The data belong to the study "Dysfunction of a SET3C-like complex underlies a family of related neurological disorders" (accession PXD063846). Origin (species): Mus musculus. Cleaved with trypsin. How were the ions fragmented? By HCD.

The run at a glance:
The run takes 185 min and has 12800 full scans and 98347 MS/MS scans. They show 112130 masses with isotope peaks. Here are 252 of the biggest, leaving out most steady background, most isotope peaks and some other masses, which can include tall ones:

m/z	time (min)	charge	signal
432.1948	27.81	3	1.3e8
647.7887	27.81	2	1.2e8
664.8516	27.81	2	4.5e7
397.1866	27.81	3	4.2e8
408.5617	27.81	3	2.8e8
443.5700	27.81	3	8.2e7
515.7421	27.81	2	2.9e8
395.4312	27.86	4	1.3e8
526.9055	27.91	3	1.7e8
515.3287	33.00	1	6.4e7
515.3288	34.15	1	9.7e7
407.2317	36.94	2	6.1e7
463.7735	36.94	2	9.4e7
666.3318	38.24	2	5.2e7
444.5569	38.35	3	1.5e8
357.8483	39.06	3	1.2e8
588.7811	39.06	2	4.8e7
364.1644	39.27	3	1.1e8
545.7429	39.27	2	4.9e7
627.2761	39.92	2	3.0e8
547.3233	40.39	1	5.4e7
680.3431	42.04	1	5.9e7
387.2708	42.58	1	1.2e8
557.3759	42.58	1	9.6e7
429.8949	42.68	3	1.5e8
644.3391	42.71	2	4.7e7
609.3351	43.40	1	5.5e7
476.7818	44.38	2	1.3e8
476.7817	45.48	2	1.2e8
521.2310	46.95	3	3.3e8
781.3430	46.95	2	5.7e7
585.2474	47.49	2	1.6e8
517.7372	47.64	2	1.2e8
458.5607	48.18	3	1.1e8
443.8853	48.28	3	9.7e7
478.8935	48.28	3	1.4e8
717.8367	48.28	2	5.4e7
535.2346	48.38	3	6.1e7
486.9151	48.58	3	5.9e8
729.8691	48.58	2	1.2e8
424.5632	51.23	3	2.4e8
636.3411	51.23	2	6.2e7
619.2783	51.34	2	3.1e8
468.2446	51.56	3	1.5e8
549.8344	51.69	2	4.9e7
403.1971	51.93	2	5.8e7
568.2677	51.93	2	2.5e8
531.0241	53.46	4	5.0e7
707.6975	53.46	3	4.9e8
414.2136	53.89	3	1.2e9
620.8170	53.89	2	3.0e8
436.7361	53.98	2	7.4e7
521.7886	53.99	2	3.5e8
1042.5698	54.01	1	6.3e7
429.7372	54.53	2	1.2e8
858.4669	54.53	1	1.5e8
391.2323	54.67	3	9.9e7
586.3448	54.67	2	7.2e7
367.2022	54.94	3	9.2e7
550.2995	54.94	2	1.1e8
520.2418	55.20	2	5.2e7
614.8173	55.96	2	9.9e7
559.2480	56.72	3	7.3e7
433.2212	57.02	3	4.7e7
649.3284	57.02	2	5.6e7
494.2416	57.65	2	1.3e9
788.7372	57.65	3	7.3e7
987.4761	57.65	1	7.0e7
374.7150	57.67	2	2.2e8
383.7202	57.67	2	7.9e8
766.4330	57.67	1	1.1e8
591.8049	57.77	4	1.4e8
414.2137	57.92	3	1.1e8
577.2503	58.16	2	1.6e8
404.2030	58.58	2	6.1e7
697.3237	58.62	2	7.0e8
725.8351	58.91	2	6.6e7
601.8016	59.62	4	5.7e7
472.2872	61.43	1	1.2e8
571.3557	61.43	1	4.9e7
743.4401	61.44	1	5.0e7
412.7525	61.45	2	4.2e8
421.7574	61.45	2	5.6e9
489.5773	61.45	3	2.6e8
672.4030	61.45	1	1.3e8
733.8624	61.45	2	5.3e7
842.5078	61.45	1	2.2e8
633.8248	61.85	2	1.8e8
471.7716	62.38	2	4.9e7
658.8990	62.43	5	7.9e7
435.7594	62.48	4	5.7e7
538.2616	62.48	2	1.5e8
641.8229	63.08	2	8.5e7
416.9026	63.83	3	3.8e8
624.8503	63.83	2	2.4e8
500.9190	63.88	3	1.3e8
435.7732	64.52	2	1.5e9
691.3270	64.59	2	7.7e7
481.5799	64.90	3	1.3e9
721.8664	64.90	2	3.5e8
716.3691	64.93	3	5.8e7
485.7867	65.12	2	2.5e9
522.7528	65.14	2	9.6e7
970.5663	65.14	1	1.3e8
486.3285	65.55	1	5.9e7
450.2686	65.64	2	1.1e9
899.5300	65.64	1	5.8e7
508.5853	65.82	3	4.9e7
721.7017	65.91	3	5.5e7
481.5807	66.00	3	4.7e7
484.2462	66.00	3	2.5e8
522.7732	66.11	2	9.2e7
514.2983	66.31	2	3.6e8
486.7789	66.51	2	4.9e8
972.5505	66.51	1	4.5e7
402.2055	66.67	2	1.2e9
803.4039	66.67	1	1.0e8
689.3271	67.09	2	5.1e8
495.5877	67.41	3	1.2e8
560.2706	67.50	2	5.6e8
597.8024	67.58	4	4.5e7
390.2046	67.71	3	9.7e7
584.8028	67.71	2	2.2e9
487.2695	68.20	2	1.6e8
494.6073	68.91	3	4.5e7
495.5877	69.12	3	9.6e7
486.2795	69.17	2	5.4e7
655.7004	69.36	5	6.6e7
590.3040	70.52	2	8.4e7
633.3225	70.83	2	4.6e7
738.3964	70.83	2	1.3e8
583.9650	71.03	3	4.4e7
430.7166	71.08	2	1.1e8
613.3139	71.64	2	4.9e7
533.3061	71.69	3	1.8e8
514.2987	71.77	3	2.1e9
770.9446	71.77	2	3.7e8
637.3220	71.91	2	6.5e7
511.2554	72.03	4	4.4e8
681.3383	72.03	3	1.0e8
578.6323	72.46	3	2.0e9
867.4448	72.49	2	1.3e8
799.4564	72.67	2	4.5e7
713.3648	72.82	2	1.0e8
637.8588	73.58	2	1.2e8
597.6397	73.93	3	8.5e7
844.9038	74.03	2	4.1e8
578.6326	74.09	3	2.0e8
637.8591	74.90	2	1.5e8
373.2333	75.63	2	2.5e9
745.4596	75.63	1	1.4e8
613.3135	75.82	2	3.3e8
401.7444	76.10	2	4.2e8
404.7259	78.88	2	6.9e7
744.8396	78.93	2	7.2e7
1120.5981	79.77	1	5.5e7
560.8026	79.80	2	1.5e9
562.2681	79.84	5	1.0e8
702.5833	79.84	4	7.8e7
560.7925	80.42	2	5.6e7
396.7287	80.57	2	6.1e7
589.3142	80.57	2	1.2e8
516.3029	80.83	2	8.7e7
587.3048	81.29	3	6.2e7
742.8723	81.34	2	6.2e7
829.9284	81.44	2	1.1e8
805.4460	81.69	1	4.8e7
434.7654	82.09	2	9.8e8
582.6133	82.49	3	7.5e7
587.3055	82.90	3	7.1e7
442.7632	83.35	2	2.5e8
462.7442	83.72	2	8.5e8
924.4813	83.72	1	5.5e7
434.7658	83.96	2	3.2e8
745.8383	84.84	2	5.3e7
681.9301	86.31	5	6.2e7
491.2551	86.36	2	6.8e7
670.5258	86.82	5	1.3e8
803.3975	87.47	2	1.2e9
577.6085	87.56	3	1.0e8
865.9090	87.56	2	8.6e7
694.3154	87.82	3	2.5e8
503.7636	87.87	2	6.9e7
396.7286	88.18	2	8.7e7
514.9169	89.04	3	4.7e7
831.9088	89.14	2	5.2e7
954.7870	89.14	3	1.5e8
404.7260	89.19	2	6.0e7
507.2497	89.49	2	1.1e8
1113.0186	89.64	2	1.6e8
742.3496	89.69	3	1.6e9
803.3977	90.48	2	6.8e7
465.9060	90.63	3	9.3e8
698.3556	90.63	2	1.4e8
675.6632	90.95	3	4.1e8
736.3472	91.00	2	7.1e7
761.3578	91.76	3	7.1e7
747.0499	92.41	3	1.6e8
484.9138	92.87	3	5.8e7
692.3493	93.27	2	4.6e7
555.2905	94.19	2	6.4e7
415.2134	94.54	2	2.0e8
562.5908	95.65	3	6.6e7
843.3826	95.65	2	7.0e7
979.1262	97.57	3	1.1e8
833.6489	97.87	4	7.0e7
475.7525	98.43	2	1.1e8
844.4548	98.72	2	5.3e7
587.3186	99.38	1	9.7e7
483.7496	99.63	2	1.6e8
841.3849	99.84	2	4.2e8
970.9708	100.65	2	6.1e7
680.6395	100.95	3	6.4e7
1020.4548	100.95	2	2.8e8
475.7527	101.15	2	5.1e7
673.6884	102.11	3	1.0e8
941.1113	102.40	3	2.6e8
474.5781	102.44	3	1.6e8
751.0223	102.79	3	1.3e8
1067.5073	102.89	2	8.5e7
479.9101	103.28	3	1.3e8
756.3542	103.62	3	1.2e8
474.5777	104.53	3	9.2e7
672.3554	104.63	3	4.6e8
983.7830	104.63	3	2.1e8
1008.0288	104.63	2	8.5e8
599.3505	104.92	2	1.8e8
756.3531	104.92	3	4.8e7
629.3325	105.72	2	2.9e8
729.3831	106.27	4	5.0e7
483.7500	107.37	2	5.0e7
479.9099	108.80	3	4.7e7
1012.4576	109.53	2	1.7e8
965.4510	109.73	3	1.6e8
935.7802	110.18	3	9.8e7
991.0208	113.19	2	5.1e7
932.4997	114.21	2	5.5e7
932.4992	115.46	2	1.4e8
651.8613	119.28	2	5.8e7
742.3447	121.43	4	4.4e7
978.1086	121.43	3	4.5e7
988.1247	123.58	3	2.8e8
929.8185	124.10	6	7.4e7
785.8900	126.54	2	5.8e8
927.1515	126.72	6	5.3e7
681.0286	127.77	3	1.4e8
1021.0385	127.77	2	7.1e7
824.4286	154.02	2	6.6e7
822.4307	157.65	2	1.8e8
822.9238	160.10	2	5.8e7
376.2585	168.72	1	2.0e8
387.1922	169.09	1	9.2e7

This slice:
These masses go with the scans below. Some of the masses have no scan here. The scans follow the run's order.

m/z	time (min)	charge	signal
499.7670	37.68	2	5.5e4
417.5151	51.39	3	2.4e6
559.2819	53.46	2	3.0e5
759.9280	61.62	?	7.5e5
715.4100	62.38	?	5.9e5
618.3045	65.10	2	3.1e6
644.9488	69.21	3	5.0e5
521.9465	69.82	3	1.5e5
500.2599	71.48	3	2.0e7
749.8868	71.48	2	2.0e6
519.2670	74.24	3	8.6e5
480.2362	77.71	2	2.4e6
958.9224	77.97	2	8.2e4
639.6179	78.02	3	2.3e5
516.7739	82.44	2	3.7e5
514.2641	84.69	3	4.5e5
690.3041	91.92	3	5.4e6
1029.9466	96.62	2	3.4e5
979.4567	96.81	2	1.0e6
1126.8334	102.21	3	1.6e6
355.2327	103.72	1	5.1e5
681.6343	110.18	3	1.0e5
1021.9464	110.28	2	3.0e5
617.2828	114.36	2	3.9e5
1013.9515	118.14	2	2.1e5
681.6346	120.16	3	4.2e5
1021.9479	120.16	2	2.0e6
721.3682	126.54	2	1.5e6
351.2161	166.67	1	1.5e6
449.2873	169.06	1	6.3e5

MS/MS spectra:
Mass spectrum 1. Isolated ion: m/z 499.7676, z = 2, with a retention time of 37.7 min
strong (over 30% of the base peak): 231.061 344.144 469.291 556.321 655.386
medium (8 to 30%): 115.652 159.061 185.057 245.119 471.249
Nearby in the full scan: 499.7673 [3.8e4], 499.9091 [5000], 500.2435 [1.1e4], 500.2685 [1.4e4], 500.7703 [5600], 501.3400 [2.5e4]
Candidate: DDIVSGHKK (confident)
Interpreted peaks: y6 = 655.39 | y5 = 556.32 | b2 = 231.06 | b3 = 344.14 | y4 = 469.29

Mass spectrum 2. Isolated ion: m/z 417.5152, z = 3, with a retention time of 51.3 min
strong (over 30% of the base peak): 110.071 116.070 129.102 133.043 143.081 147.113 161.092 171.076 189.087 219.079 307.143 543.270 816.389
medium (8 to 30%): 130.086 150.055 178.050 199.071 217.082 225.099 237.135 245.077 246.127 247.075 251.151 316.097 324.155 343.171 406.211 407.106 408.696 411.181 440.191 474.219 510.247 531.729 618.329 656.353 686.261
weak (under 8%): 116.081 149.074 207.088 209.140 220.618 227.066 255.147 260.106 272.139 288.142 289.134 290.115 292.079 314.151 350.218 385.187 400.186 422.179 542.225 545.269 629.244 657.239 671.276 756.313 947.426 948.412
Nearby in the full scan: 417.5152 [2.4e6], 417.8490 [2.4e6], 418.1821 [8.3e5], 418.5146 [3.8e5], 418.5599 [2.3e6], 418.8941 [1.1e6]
Candidate: STDMC(cam)IHVC(cam)K (confident)
Interpreted peaks: b2-H2O = 171.08 | a2 = 161.09 | y4 = 543.27 | int DM-CO = 219.08 | y6 = 816.39 | y2 = 307.14 | immonium H = 110.07 | b2 = 189.09 | y1 = 147.11 | immonium C(cam) = 133.04 | y1-H2O = 129.10 | y1-NH3 = 130.09 | y5 = 656.35 | int C(cam)IH = 411.18 | y3 = 406.21 | y7++ = 474.22 | int TD = 217.08 | y6++ = 408.70 | int C(cam)IHV = 510.25 | int DMC(cam) = 407.11 | int TD-H2O = 199.07 | int HV = 237.14 | y8++ = 531.73 | int DM = 247.08 | int IH = 251.15 | y2-H2O = 289.13 | int MC(cam) = 292.08 | int IHV = 350.22 | int VC(cam) = 260.11 | int HV-CO = 209.14 | y4++ = 272.14 | int MC(cam)IH = 542.23 | y2-NH3 = 290.12 | y6-NH3++ = 400.19 | y7 = 947.43

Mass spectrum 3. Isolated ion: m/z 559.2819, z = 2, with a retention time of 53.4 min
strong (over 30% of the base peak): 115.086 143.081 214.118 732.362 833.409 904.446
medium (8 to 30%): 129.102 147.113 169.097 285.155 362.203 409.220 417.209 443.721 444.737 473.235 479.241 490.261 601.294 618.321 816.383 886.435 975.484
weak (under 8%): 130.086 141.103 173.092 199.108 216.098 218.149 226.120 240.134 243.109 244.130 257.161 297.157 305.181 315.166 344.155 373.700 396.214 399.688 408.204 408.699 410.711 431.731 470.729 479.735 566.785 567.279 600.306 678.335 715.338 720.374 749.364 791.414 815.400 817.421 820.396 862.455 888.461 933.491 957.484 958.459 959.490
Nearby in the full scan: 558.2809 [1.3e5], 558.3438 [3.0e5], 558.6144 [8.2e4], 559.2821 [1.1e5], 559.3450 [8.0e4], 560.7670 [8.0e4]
Candidate: AAAATNQQGSAK (confident)
Interpreted peaks: b2 = 143.08 | b3 = 214.12 | y8 = 833.41 | a2 = 115.09 | y9 = 904.45 | y7 = 732.36 | y10 = 975.48 | y4 = 362.20 | y5 = 490.26 | y6 = 618.32 | y1 = 147.11 | y1-H2O = 129.10 | y6-NH3 = 601.29 | y10-H2O++ = 479.24 | y8-NH3 = 816.38 | y9-H2O++ = 443.72 | b4 = 285.16 | y9-H2O = 886.44 | y5-NH3 = 473.24 | y8++ = 417.21 | a4 = 257.16 | y1-NH3 = 130.09 | y7-NH3 = 715.34 | int AT = 173.09 | y10-NH3++ = 479.74 | y10-NH3 = 958.46 | y2 = 218.15 | y3 = 305.18 | y8-H2O = 815.40 | int TNQ = 344.16 | int AAT = 244.13 | y8-NH3++ = 408.70 | int AAT-H2O = 226.12 | y6-H2O = 600.31 | y8-H2O++ = 408.20 | int TN = 216.10 | int NQ = 243.11 | int AAAT = 315.17

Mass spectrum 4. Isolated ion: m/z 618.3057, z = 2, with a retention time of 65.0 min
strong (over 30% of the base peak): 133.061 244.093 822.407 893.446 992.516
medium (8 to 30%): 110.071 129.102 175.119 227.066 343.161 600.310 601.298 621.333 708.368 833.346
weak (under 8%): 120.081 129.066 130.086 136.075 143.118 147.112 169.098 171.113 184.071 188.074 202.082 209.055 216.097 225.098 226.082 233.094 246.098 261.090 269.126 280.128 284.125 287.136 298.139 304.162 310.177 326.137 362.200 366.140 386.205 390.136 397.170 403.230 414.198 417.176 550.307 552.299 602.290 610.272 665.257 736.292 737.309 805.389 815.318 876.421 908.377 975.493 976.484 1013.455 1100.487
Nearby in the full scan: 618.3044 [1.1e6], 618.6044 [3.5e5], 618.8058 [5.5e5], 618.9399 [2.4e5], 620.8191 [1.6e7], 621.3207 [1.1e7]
Candidate: DQVANSAFVER (confident)
Interpreted peaks: b2 = 244.09 | y8 = 893.45 | y9 = 992.52 | y7 = 822.41 | y1 = 175.12 | y6 = 708.37 | b3 = 343.16 | b2-NH3 = 227.07 | y5 = 621.33 | y3 = 403.23 | y8-NH3 = 876.42 | b2-H2O = 226.08 | a2 = 216.10 | y7-NH3 = 805.39 | int VA-CO = 143.12 | y9-NH3 = 975.49 | y2-NH3 = 287.14 | immonium F = 120.08 | y2 = 304.16 | y3-NH3 = 386.21 | b3-NH3 = 326.14 | int VA = 171.11 | int NS = 202.08 | b4 = 414.20 | int NS-H2O = 184.07 | b4-NH3 = 397.17

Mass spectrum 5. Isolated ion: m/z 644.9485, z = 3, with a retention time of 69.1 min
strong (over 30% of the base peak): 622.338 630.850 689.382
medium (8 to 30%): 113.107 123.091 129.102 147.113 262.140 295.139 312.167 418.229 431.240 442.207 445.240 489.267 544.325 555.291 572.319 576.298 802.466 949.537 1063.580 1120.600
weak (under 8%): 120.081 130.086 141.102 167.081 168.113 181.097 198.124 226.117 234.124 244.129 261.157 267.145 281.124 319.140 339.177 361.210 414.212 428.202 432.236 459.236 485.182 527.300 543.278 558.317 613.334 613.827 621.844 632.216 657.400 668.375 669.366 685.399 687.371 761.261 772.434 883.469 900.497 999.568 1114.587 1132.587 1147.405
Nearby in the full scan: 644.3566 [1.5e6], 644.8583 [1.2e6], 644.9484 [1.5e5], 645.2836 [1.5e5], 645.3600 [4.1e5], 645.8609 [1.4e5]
Candidate: HTDMM(ox)EVDGDVEIPSNK (probable)
Interpreted peaks: y1 = 147.11 | y1-H2O = 129.10 | y4 = 445.24 | y1-NH3 = 130.09 | b6 = 761.26 | y2-NH3 = 244.13 | b4 = 485.18 | y5 = 558.32 | b5 = 632.22 | y6 = 687.37 | y2 = 261.16 | b10 = 1147.41 | y6-H2O = 669.37

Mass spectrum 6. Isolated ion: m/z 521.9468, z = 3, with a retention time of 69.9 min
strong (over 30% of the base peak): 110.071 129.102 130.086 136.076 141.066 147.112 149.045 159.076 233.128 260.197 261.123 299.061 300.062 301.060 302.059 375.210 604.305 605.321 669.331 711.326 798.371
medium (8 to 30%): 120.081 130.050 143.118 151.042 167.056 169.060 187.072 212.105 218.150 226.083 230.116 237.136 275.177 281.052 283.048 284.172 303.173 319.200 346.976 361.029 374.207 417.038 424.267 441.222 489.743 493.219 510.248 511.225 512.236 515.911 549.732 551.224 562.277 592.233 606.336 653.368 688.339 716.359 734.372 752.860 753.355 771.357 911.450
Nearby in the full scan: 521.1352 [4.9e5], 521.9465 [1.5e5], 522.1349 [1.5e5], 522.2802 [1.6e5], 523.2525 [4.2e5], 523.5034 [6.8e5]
Candidate: (ac)-RQNLDEILQQHK (likely)
Interpreted peaks: y1 = 147.11 | y1-H2O = 129.10 | y1-NH3 = 130.09 | immonium H = 110.07 | b6 = 798.37 | y9+++ = 375.21 | b5 = 669.33 | y5 = 653.37 | b7 = 911.45 | b3 = 441.22 | b3-H2O++ = 212.11 | y2 = 284.17

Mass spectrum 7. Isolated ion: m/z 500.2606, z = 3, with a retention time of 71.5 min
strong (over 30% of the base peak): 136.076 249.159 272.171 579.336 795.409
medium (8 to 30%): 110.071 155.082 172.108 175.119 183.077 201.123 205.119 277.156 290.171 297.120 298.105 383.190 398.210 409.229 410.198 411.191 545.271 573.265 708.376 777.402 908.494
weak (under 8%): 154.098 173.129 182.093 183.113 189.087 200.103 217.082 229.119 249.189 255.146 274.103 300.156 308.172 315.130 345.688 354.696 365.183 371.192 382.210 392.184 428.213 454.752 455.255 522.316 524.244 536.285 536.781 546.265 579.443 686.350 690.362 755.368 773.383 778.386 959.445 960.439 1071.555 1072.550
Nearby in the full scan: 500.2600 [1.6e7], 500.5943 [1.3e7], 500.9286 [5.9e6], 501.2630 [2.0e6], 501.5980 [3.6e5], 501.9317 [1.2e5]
Candidate: QADLYISEGLHPR (confident)
Interpreted peaks: y7 = 795.41 | immonium Y = 136.08 | y5 = 579.34 | y2 = 272.17 | int LY-CO = 249.16 | b5-H2O = 573.27 | y3 = 409.23 | y6 = 708.38 | b4-H2O = 410.20 | y7++ = 398.21 | y8 = 908.49 | int IS = 201.12 | immonium H = 110.07 | b3-H2O = 297.12 | int LY = 277.16 | a2 = 172.11 | y1 = 175.12 | b4-NH3 = 411.19 | y5++ = 290.17 | b3-NH3 = 298.11 | y7-H2O = 777.40 | b2-NH3 = 183.08 | y3++ = 205.12 | y4 = 522.32 | y7-NH3 = 778.39 | int ADL = 300.16 | y8++ isotope = 455.26 | int DL = 229.12 | y8++ = 454.75 | y6-H2O++ = 345.69 | y2-NH3 = 255.15 | int SE-CO = 189.09 | b3 = 315.13 | b2 = 200.10 | int DLY = 392.18 | int SE = 217.08 | int IS-CO = 173.13 | b6-H2O = 686.35 | y9 isotope = 1072.55 | y9 = 1071.56 | b7-H2O = 773.38 | y6-H2O = 690.36 | int GLH = 308.17 | y6++ = 354.70 | int IS-H2O = 183.11 | y9++ = 536.29 | int SEG = 274.10 | b2-H2O = 182.09 | b4 = 428.21 | b9-NH3 = 960.44 | b9-H2O = 959.45

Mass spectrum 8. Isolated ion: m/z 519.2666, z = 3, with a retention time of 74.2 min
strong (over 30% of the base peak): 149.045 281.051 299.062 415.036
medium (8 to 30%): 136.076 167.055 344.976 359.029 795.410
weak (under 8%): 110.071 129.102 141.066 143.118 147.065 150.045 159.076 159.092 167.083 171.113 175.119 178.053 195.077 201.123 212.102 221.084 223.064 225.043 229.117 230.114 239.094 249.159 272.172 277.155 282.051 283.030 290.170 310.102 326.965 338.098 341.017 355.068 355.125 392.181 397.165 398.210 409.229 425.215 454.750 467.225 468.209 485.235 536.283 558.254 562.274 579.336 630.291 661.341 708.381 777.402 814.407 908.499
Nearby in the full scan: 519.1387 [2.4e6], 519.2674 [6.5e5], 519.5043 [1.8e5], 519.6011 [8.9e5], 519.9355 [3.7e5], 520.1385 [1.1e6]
Relative to scan 7, this peptide measures about 57.02 Da heavier. Recurring here: scan 7's y5, y5++, y6, y7, y7++, y8, y8++ and y9++. Moved by the same mass: that scan's b4 to 485.24.
Candidate: (cam)-QADLYISEGLHPR (possible); or QAD(cam)LYISEGLHPR (unlikely)
The site of the modification is ambiguous.
Interpreted peaks, taking the likeliest candidate: y7 = 795.41 | immonium Y = 136.08 | y5 = 579.34 | immonium H = 110.07 | y2 = 272.17 | y6 = 708.38 | b5-H2O = 630.29 | y8 = 908.50 | b3-NH3 = 355.13 | y3 = 409.23 | y8++ = 454.75 | y7++ = 398.21 | y1 = 175.12 | b4 = 485.24 | b4-H2O = 467.23 | b4-NH3 = 468.21 | y9++ = 536.28 | y5++ = 290.17 | y7-H2O = 777.40

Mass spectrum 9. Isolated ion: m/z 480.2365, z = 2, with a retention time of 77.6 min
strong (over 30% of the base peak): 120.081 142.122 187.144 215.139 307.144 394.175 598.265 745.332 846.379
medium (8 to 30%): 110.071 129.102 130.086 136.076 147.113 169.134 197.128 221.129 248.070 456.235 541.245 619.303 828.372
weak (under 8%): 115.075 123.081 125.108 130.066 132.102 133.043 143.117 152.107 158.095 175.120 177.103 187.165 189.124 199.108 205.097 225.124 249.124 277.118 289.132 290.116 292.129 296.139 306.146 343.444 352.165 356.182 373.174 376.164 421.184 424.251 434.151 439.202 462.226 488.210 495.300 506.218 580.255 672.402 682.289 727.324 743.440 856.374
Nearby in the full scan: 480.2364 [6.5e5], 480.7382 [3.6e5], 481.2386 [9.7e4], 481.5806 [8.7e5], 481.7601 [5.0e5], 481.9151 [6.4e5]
Candidate: ITFGFSC(cam)K (confident)
Interpreted peaks: y6 = 745.33 | immonium F = 120.08 | a2 = 187.14 | y5 = 598.27 | y7 = 846.38 | y3 = 394.18 | y2 = 307.14 | b2 = 215.14 | int TF-CO = 221.13 | y4 = 541.25 | y1-H2O = 129.10 | b2-H2O = 197.13 | y1 = 147.11 | y1-NH3 = 130.09 | y7-H2O = 828.37 | int SC(cam) = 248.07 | int FG = 205.10 | y3-H2O = 376.16 | y6-H2O = 727.32 | int FG-CO = 177.10 | immonium C(cam) = 133.04 | int FGF = 352.17 | y5-H2O = 580.26 | int TFG = 306.15 | int TF = 249.12 | y2-NH3 = 290.12 | y2-H2O = 289.13 | int GFS = 292.13 | y6++ = 373.17

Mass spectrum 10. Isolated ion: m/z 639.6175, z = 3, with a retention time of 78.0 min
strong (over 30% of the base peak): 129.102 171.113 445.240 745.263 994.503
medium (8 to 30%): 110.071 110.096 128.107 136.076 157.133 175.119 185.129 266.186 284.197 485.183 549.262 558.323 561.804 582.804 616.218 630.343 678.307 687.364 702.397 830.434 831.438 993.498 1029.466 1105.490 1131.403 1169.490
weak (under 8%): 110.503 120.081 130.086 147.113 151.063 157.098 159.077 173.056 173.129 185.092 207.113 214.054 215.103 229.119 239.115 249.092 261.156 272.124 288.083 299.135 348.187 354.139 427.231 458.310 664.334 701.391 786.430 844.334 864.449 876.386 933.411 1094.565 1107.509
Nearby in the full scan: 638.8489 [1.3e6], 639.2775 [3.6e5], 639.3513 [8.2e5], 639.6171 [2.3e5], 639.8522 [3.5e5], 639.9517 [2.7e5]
Relative to scan 5, this peptide measures about 15.99 Da lighter. Recurring here: scan 5's b4, y1, y2, y4, y5 and y6. Moved by the same mass: that scan's b5 to 616.22, b6 to 745.26, b10 to 1131.40.
Candidate: HTDMMEVDGDVEIPSNK (confident)
Interpreted peaks: y4 = 445.24 | y1-H2O = 129.10 | b6 = 745.26 | b10 = 1131.40 | b5 = 616.22 | y6 = 687.36 | y5 = 558.32 | b4 = 485.18 | immonium H = 110.07 | b2 = 239.12 | y3 = 348.19 | int DGD = 288.08 | b3 = 354.14 | y1 = 147.11 | y2 = 261.16 | y4-H2O = 427.23 | int PSN = 299.14 | b7 = 844.33 | y1-NH3 = 130.09 | y7 = 786.43 | int VDG = 272.12

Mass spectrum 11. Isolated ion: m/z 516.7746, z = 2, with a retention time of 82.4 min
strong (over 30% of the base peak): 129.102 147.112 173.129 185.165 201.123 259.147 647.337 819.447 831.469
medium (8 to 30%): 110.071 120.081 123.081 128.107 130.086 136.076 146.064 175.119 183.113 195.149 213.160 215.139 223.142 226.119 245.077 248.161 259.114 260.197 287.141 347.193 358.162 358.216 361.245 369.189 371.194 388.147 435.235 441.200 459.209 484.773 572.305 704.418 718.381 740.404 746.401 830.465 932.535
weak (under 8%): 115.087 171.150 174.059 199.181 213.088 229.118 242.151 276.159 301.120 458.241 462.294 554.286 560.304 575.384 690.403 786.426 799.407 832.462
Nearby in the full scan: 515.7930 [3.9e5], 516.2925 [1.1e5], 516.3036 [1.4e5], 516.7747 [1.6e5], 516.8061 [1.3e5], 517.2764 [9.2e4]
Candidate: (+26)-M(ox)LVSGAGDIK (probable)
Interpreted peaks: a2 = 259.15 | y7 = 647.34 | y1 = 147.11 | y1-H2O = 129.10 | y8 = 746.40 | b2 = 287.14 | y2 = 260.20 | y1-NH3 = 130.09 | a3 = 358.22 | a1 = 146.06 | b2-CH4SO = 223.14 | p-CH4SO++ = 484.77 | b1 = 174.06 | y6 = 560.30

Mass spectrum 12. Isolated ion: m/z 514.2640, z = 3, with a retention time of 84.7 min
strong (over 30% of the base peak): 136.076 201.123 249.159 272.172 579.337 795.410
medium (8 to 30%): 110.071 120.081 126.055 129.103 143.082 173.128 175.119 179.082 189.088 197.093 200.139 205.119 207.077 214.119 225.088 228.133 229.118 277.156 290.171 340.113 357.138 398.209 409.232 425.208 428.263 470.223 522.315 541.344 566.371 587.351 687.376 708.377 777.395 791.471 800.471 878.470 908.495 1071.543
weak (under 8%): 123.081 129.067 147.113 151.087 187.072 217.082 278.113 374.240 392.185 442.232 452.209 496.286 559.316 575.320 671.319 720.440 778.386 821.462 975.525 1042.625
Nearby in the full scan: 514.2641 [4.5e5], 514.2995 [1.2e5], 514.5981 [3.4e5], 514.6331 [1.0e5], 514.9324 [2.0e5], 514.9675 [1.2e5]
Compared with scan 7, this peptide measures about 42.01 Da heavier. Recurring here: that scan's y3++, y4, y5, y5++, y6, y7, y7++ and y8. Moved by the same mass: scan 7's b3 to 357.14, b4 to 470.22.
Candidate: (ac)-QADLYISEGLHPR (probable)
Interpreted peaks: y7 = 795.41 | immonium Y = 136.08 | y2 = 272.17 | y5 = 579.34 | int LY-CO = 249.16 | int IS = 201.12 | immonium H = 110.07 | b3 = 357.14 | y8 = 908.50 | y6 = 708.38 | int IS-CO = 173.13 | y3 = 409.23 | y7++ = 398.21 | y1 = 175.12 | int DL = 229.12 | a1 = 143.08 | b4 = 470.22 | b2-NH3 = 225.09 | int LY = 277.16 | y4 = 522.32 | a2 = 214.12 | y5++ = 290.17 | y7-H2O = 777.40 | y3++ = 205.12 | int SE-CO = 189.09 | b3-NH3 = 340.11 | y7-NH3 = 778.39 | int SE = 217.08 | a4 = 442.23 | int AD = 187.07 | int DLY = 392.19 | b4-H2O = 452.21

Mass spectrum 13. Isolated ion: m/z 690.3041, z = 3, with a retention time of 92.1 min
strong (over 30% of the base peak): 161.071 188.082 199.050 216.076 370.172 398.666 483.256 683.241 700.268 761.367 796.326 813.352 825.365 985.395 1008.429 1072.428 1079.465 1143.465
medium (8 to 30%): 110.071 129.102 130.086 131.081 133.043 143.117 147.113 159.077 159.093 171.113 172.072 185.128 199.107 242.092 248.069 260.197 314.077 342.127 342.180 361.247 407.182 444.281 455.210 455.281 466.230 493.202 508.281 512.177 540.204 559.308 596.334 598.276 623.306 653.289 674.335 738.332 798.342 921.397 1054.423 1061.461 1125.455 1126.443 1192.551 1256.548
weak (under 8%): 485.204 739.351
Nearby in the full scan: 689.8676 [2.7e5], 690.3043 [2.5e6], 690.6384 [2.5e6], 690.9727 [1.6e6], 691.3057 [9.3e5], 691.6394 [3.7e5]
Candidate: (+26)-WDPSGMLLASC(cam)SDDM(ox)TLK (possible)
Interpreted peaks: y7 = 825.37 | y10 = 1143.47 | y9 = 1072.43 | b7 = 813.35 | y10-CH4SO = 1079.47 | y9-CH4SO = 1008.43 | y8 = 985.40 | y7-CH4SO = 761.37 | y1 = 147.11 | y6 = 738.33 | y8-CH4SO = 921.40 | immonium C(cam) = 133.04 | y5 = 623.31 | y4 = 508.28 | y1-H2O = 129.10 | y8++ = 493.20 | y10-H2O = 1125.46 | y11 = 1256.55 | y3 = 361.25 | y1-NH3 = 130.09 | y4-CH4SO = 444.28 | y6-CH4SO = 674.34 | y5-CH4SO = 559.31 | y11-CH4SO = 1192.55 | y2 = 260.20 | y9-H2O = 1054.42 | y10-NH3 = 1126.44 | immonium W = 159.09

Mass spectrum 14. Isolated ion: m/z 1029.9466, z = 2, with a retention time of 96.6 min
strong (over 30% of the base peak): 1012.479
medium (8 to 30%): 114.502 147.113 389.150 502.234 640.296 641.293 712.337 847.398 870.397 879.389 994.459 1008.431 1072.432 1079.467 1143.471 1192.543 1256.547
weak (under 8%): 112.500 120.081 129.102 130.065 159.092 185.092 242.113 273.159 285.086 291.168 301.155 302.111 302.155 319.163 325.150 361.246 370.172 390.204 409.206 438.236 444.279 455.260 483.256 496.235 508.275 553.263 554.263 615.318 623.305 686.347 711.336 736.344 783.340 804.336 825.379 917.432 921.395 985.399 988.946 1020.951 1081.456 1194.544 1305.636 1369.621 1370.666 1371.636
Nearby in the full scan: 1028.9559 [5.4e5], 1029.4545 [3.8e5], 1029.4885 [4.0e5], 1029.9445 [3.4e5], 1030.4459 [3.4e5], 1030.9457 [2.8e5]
Candidate: WDPSGM(ox)LLASC(cam)SDDM(ox)TLK (confident)
Interpreted peaks: y10 = 1143.47 | y9 = 1072.43 | y11 = 1256.55 | y10-CH4SO = 1079.47 | y16++ = 879.39 | y9-CH4SO = 1008.43 | y11-CH4SO = 1192.54 | y1 = 147.11 | int PSGM(ox) = 389.15 | int PSGM(ox)L = 502.23 | y16-H2O++ = 870.40 | int PSGM(ox)LL = 615.32 | y7 = 825.38 | p-H2O++ = 1020.95 | y8 = 985.40 | y5 = 623.31 | y12 = 1369.62 | y1-H2O = 129.10 | y3 = 361.25 | y4 = 508.28 | y8-CH4SO = 921.40 | b2 = 302.11 | immonium W = 159.09 | y12-CH4SO = 1305.64 | int PSG = 242.11 | y4-CH4SO = 444.28

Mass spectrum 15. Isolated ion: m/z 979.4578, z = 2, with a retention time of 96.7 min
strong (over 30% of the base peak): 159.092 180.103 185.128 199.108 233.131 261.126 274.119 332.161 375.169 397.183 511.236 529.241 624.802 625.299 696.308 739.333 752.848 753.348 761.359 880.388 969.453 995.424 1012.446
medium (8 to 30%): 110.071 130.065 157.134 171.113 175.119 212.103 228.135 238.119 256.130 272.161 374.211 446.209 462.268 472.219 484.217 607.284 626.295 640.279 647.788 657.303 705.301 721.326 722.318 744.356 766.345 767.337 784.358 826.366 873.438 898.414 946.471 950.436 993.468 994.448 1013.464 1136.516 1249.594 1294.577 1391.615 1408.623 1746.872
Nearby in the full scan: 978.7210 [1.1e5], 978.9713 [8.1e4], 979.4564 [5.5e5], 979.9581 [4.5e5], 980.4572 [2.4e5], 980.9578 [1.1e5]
Candidate: WSPTGPGTNNPNANLM(ox)LAS (confident)
Interpreted peaks: b10 = 1012.45 | b5-H2O = 511.24 | b10-NH3 = 995.42 | int M(ox)LA = 332.16 | b2 = 274.12 | int NPNA = 397.18 | immonium W = 159.09 | int NLM(ox) = 375.17 | b9-H2O = 880.39 | b5 = 529.24 | int PNANLM(ox) = 657.30 | b9 = 898.41 | b4 = 472.22 | b14 = 1408.62 | b8 = 784.36 | b10-H2O = 994.45 | int PGTNN = 484.22 | int LM(ox)L = 374.21 | int GPG = 212.10 | y9 = 946.47 | b8-H2O = 766.35 | int PTG = 256.13 | b6 = 626.30 | int PTG-H2O = 238.12 | b13 = 1294.58 | int ANLM(ox) = 446.21 | b14-NH3 = 1391.62 | y3-H2O = 272.16

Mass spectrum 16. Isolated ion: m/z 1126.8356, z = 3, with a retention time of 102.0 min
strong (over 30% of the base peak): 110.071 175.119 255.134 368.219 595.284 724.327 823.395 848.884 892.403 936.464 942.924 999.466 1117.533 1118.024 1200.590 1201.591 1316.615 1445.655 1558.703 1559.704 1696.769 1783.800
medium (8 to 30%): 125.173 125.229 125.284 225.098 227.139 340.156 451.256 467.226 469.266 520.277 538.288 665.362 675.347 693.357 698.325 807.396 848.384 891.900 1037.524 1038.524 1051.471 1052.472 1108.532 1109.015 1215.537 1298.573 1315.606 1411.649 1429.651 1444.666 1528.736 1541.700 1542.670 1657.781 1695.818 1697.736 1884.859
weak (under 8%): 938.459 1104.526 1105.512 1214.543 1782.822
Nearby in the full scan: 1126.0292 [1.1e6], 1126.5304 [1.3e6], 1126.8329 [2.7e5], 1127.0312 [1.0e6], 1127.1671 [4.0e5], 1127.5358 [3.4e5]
Candidate: not identified

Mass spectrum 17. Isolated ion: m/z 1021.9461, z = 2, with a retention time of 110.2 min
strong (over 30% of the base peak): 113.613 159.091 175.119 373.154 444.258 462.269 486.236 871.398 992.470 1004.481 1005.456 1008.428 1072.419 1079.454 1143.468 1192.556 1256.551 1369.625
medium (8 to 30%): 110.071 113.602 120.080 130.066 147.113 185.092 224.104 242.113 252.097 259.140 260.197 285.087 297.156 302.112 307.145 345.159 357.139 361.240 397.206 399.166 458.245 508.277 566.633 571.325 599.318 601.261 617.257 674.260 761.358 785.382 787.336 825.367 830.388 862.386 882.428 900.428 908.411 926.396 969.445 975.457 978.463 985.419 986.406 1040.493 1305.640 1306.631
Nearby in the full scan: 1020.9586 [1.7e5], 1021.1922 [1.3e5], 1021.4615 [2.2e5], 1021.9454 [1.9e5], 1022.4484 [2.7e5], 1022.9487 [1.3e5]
Compared with scan 14, this peptide measures about 16.00 Da lighter. Shared peaks include scan 14's y1, y3, y4, y7, y9, y10, y11 and y12. Shifted by that mass, divided by the ion's charge: that scan's y16++ to 871.40.
Candidate: WDPSGMLLASC(cam)SDDM(ox)TLK (confident)
Interpreted peaks: y10 = 1143.47 | y9 = 1072.42 | y11 = 1256.55 | immonium W = 159.09 | y9-CH4SO = 1008.43 | int PSGM = 373.15 | y11-CH4SO = 1192.56 | y12 = 1369.63 | int PSGML = 486.24 | y16++ = 871.40 | int PSG = 242.11 | int PSGMLL = 599.32 | b7 = 787.34 | y1 = 147.11 | b10-H2O = 1040.49 | y4 = 508.28 | y7 = 825.37 | b6 = 674.26 | int PSG-H2O = 224.10 | y16-H2O++ = 862.39 | b2 = 302.11 | y2 = 260.20 | b8 = 900.43 | y12-CH4SO = 1305.64 | b8-H2O = 882.43 | b3 = 399.17 | y3 = 361.24 | int DPSG = 357.14

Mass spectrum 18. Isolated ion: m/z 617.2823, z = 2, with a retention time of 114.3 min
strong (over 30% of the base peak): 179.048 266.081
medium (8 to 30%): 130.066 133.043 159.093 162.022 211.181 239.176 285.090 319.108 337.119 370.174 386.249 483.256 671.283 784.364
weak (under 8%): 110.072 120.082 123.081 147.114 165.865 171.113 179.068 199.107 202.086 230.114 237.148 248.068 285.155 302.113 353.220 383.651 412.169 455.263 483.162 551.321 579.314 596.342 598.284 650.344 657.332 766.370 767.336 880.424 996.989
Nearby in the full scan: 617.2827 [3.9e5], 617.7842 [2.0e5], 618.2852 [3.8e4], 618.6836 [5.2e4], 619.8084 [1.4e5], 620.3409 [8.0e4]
Candidate: WDPTGNLLASC(cam) (confident)
Interpreted peaks: y1 = 179.05 | y2 = 266.08 | int PTGN = 370.17 | y3 = 337.12 | int PTGNL = 483.26 | b7 = 784.36 | immonium W = 159.09 | y3-H2O = 319.11 | b6 = 671.28 | immonium C(cam) = 133.04 | y2-H2O = 248.07 | b2 = 302.11 | int PT = 199.11 | b7-NH3 = 767.34 | int PTGNLL = 596.34 | int PT-CO = 171.11 | b8-NH3 = 880.42 | int GNL = 285.16

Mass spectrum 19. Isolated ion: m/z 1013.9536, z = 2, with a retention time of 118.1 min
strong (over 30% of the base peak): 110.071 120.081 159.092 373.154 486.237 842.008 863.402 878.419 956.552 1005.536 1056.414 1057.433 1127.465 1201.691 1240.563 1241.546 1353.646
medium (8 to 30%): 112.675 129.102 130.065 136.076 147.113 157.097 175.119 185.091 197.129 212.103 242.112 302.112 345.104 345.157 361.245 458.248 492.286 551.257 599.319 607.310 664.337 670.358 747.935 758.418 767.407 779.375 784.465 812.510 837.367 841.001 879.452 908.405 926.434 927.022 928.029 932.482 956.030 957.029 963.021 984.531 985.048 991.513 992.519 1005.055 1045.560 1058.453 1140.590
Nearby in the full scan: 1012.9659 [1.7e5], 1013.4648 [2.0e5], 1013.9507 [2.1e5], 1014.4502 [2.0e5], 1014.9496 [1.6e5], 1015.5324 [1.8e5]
Compared with scan 17, this peptide measures about 15.98 Da lighter. Recurring here: that scan's b2, y1 and y3. Shifted by that mass: scan 17's y4 to 492.29, y9 to 1056.41, y10 to 1127.47, y11 to 1240.56, y12 to 1353.65.
Candidate: WDPSGMLLASC(cam)SDDMTLK (confident)
Interpreted peaks: y10 = 1127.47 | y9 = 1056.41 | y11 = 1240.56 | immonium W = 159.09 | int PSGML = 486.24 | int PSGM = 373.15 | y12 = 1353.65 | y16++ = 863.40 | y1 = 147.11 | y4 = 492.29 | b2 = 302.11 | int PSG = 242.11 | y3 = 361.25 | y1-H2O = 129.10 | int PSGMLL = 599.32 | y5 = 607.31

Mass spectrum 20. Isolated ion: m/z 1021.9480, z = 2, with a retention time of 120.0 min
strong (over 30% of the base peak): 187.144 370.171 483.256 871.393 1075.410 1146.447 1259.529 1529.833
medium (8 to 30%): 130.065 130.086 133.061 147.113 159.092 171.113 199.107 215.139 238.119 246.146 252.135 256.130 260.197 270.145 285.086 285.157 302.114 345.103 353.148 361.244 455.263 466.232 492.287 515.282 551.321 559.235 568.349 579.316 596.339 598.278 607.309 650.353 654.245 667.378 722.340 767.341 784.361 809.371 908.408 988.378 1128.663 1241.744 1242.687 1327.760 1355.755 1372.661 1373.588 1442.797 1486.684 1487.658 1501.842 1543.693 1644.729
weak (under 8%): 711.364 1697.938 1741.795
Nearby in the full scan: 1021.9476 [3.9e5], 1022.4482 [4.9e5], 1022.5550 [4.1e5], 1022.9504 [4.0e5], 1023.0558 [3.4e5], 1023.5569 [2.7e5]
Same precursor as scan 17, but 10 min later. A modification may sit on another residue here, which would move the fragments between the two sites. Shared peaks include scan 17's b2, y1, y2, y3 and y16++.
Candidate: WDPSGM(ox)LLASC(cam)SDDMTLK (confident)
Interpreted peaks: y16++ = 871.39 | y4 = 492.29 | immonium W = 159.09 | b2 = 302.11 | y5 = 607.31 | y1 = 147.11 | y3 = 361.24 | y2 = 260.20 | y7 = 809.37 | y1-NH3 = 130.09 | y15 = 1644.73 | y6 = 722.34 | y16 = 1741.80

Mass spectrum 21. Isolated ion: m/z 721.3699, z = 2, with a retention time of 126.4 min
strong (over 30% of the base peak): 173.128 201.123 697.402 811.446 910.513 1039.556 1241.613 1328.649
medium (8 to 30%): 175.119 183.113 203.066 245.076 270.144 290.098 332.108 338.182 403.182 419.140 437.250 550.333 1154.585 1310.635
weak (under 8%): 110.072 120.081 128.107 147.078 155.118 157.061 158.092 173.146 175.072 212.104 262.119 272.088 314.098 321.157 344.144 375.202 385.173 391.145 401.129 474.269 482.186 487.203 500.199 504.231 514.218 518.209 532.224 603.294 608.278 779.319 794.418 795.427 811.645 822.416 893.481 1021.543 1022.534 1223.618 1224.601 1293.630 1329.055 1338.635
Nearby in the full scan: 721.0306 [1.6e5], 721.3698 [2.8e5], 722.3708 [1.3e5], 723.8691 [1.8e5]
Candidate: ISSDEVNFLVYR (confident)
Interpreted peaks: y6 = 811.45 | y10 = 1241.61 | y11 = 1328.65 | y7 = 910.51 | a2 = 173.13 | b2 = 201.12 | y8 = 1039.56 | y5 = 697.40 | y4 = 550.33 | y3 = 437.25 | y2 = 338.18 | y9 = 1154.59 | y1 = 175.12 | int SSDE = 419.14 | int SDE = 332.11 | b2-H2O = 183.11 | int DE = 245.08 | int SD = 203.07 | int SSD = 290.10 | b3-H2O = 270.14 | b4 = 403.18 | y11-H2O = 1310.64 | int SDE-H2O = 314.10 | int SSD-H2O = 272.09 | int SS-H2O = 157.06 | int SS = 175.07 | b4-H2O = 385.17 | y8-H2O = 1021.54 | int NFL = 375.20 | a5 = 504.23 | y6-NH3 isotope = 795.43 | y6-NH3 = 794.42 | immonium F = 120.08 | int DEV = 344.14 | y8-NH3 = 1022.53 | y2-NH3 = 321.16 | int SS-CO = 147.08 | b5 = 532.22 | int VNFL = 474.27 | int NF = 262.12 | b5-H2O = 514.22 | y7-NH3 = 893.48 | y1-NH3 = 158.09

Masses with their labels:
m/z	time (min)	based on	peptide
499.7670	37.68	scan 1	DDIVSGHKK
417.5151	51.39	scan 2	STDMC(cam)IHVC(cam)K
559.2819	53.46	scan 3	AAAATNQQGSAK
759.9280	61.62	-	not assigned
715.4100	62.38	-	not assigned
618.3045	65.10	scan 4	DQVANSAFVER
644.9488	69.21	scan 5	HTDMM(ox)EVDGDVEIPSNK
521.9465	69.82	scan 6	(ac)-RQNLDEILQQHK (uncertain)
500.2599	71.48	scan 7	QADLYISEGLHPR
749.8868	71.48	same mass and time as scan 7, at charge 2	QADLYISEGLHPR
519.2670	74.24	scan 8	(cam)-QADLYISEGLHPR (uncertain)
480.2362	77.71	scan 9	ITFGFSC(cam)K
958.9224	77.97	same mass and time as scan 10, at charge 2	HTDMMEVDGDVEIPSNK
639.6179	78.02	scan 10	HTDMMEVDGDVEIPSNK
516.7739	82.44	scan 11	(+26)-M(ox)LVSGAGDIK
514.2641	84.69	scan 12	(ac)-QADLYISEGLHPR
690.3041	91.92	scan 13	(+26)-WDPSGMLLASC(cam)SDDM(ox)TLK (uncertain)
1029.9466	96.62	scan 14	WDPSGM(ox)LLASC(cam)SDDM(ox)TLK
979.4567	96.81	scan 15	WSPTGPGTNNPNANLM(ox)LAS
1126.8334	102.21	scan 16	not assigned
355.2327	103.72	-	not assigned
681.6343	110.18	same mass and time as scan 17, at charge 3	WDPSGMLLASC(cam)SDDM(ox)TLK
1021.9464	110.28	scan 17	WDPSGMLLASC(cam)SDDM(ox)TLK
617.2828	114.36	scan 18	WDPTGNLLASC(cam)
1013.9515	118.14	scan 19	WDPSGMLLASC(cam)SDDMTLK
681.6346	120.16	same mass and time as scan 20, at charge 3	WDPSGM(ox)LLASC(cam)SDDMTLK
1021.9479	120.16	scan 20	WDPSGM(ox)LLASC(cam)SDDMTLK
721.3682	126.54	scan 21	ISSDEVNFLVYR
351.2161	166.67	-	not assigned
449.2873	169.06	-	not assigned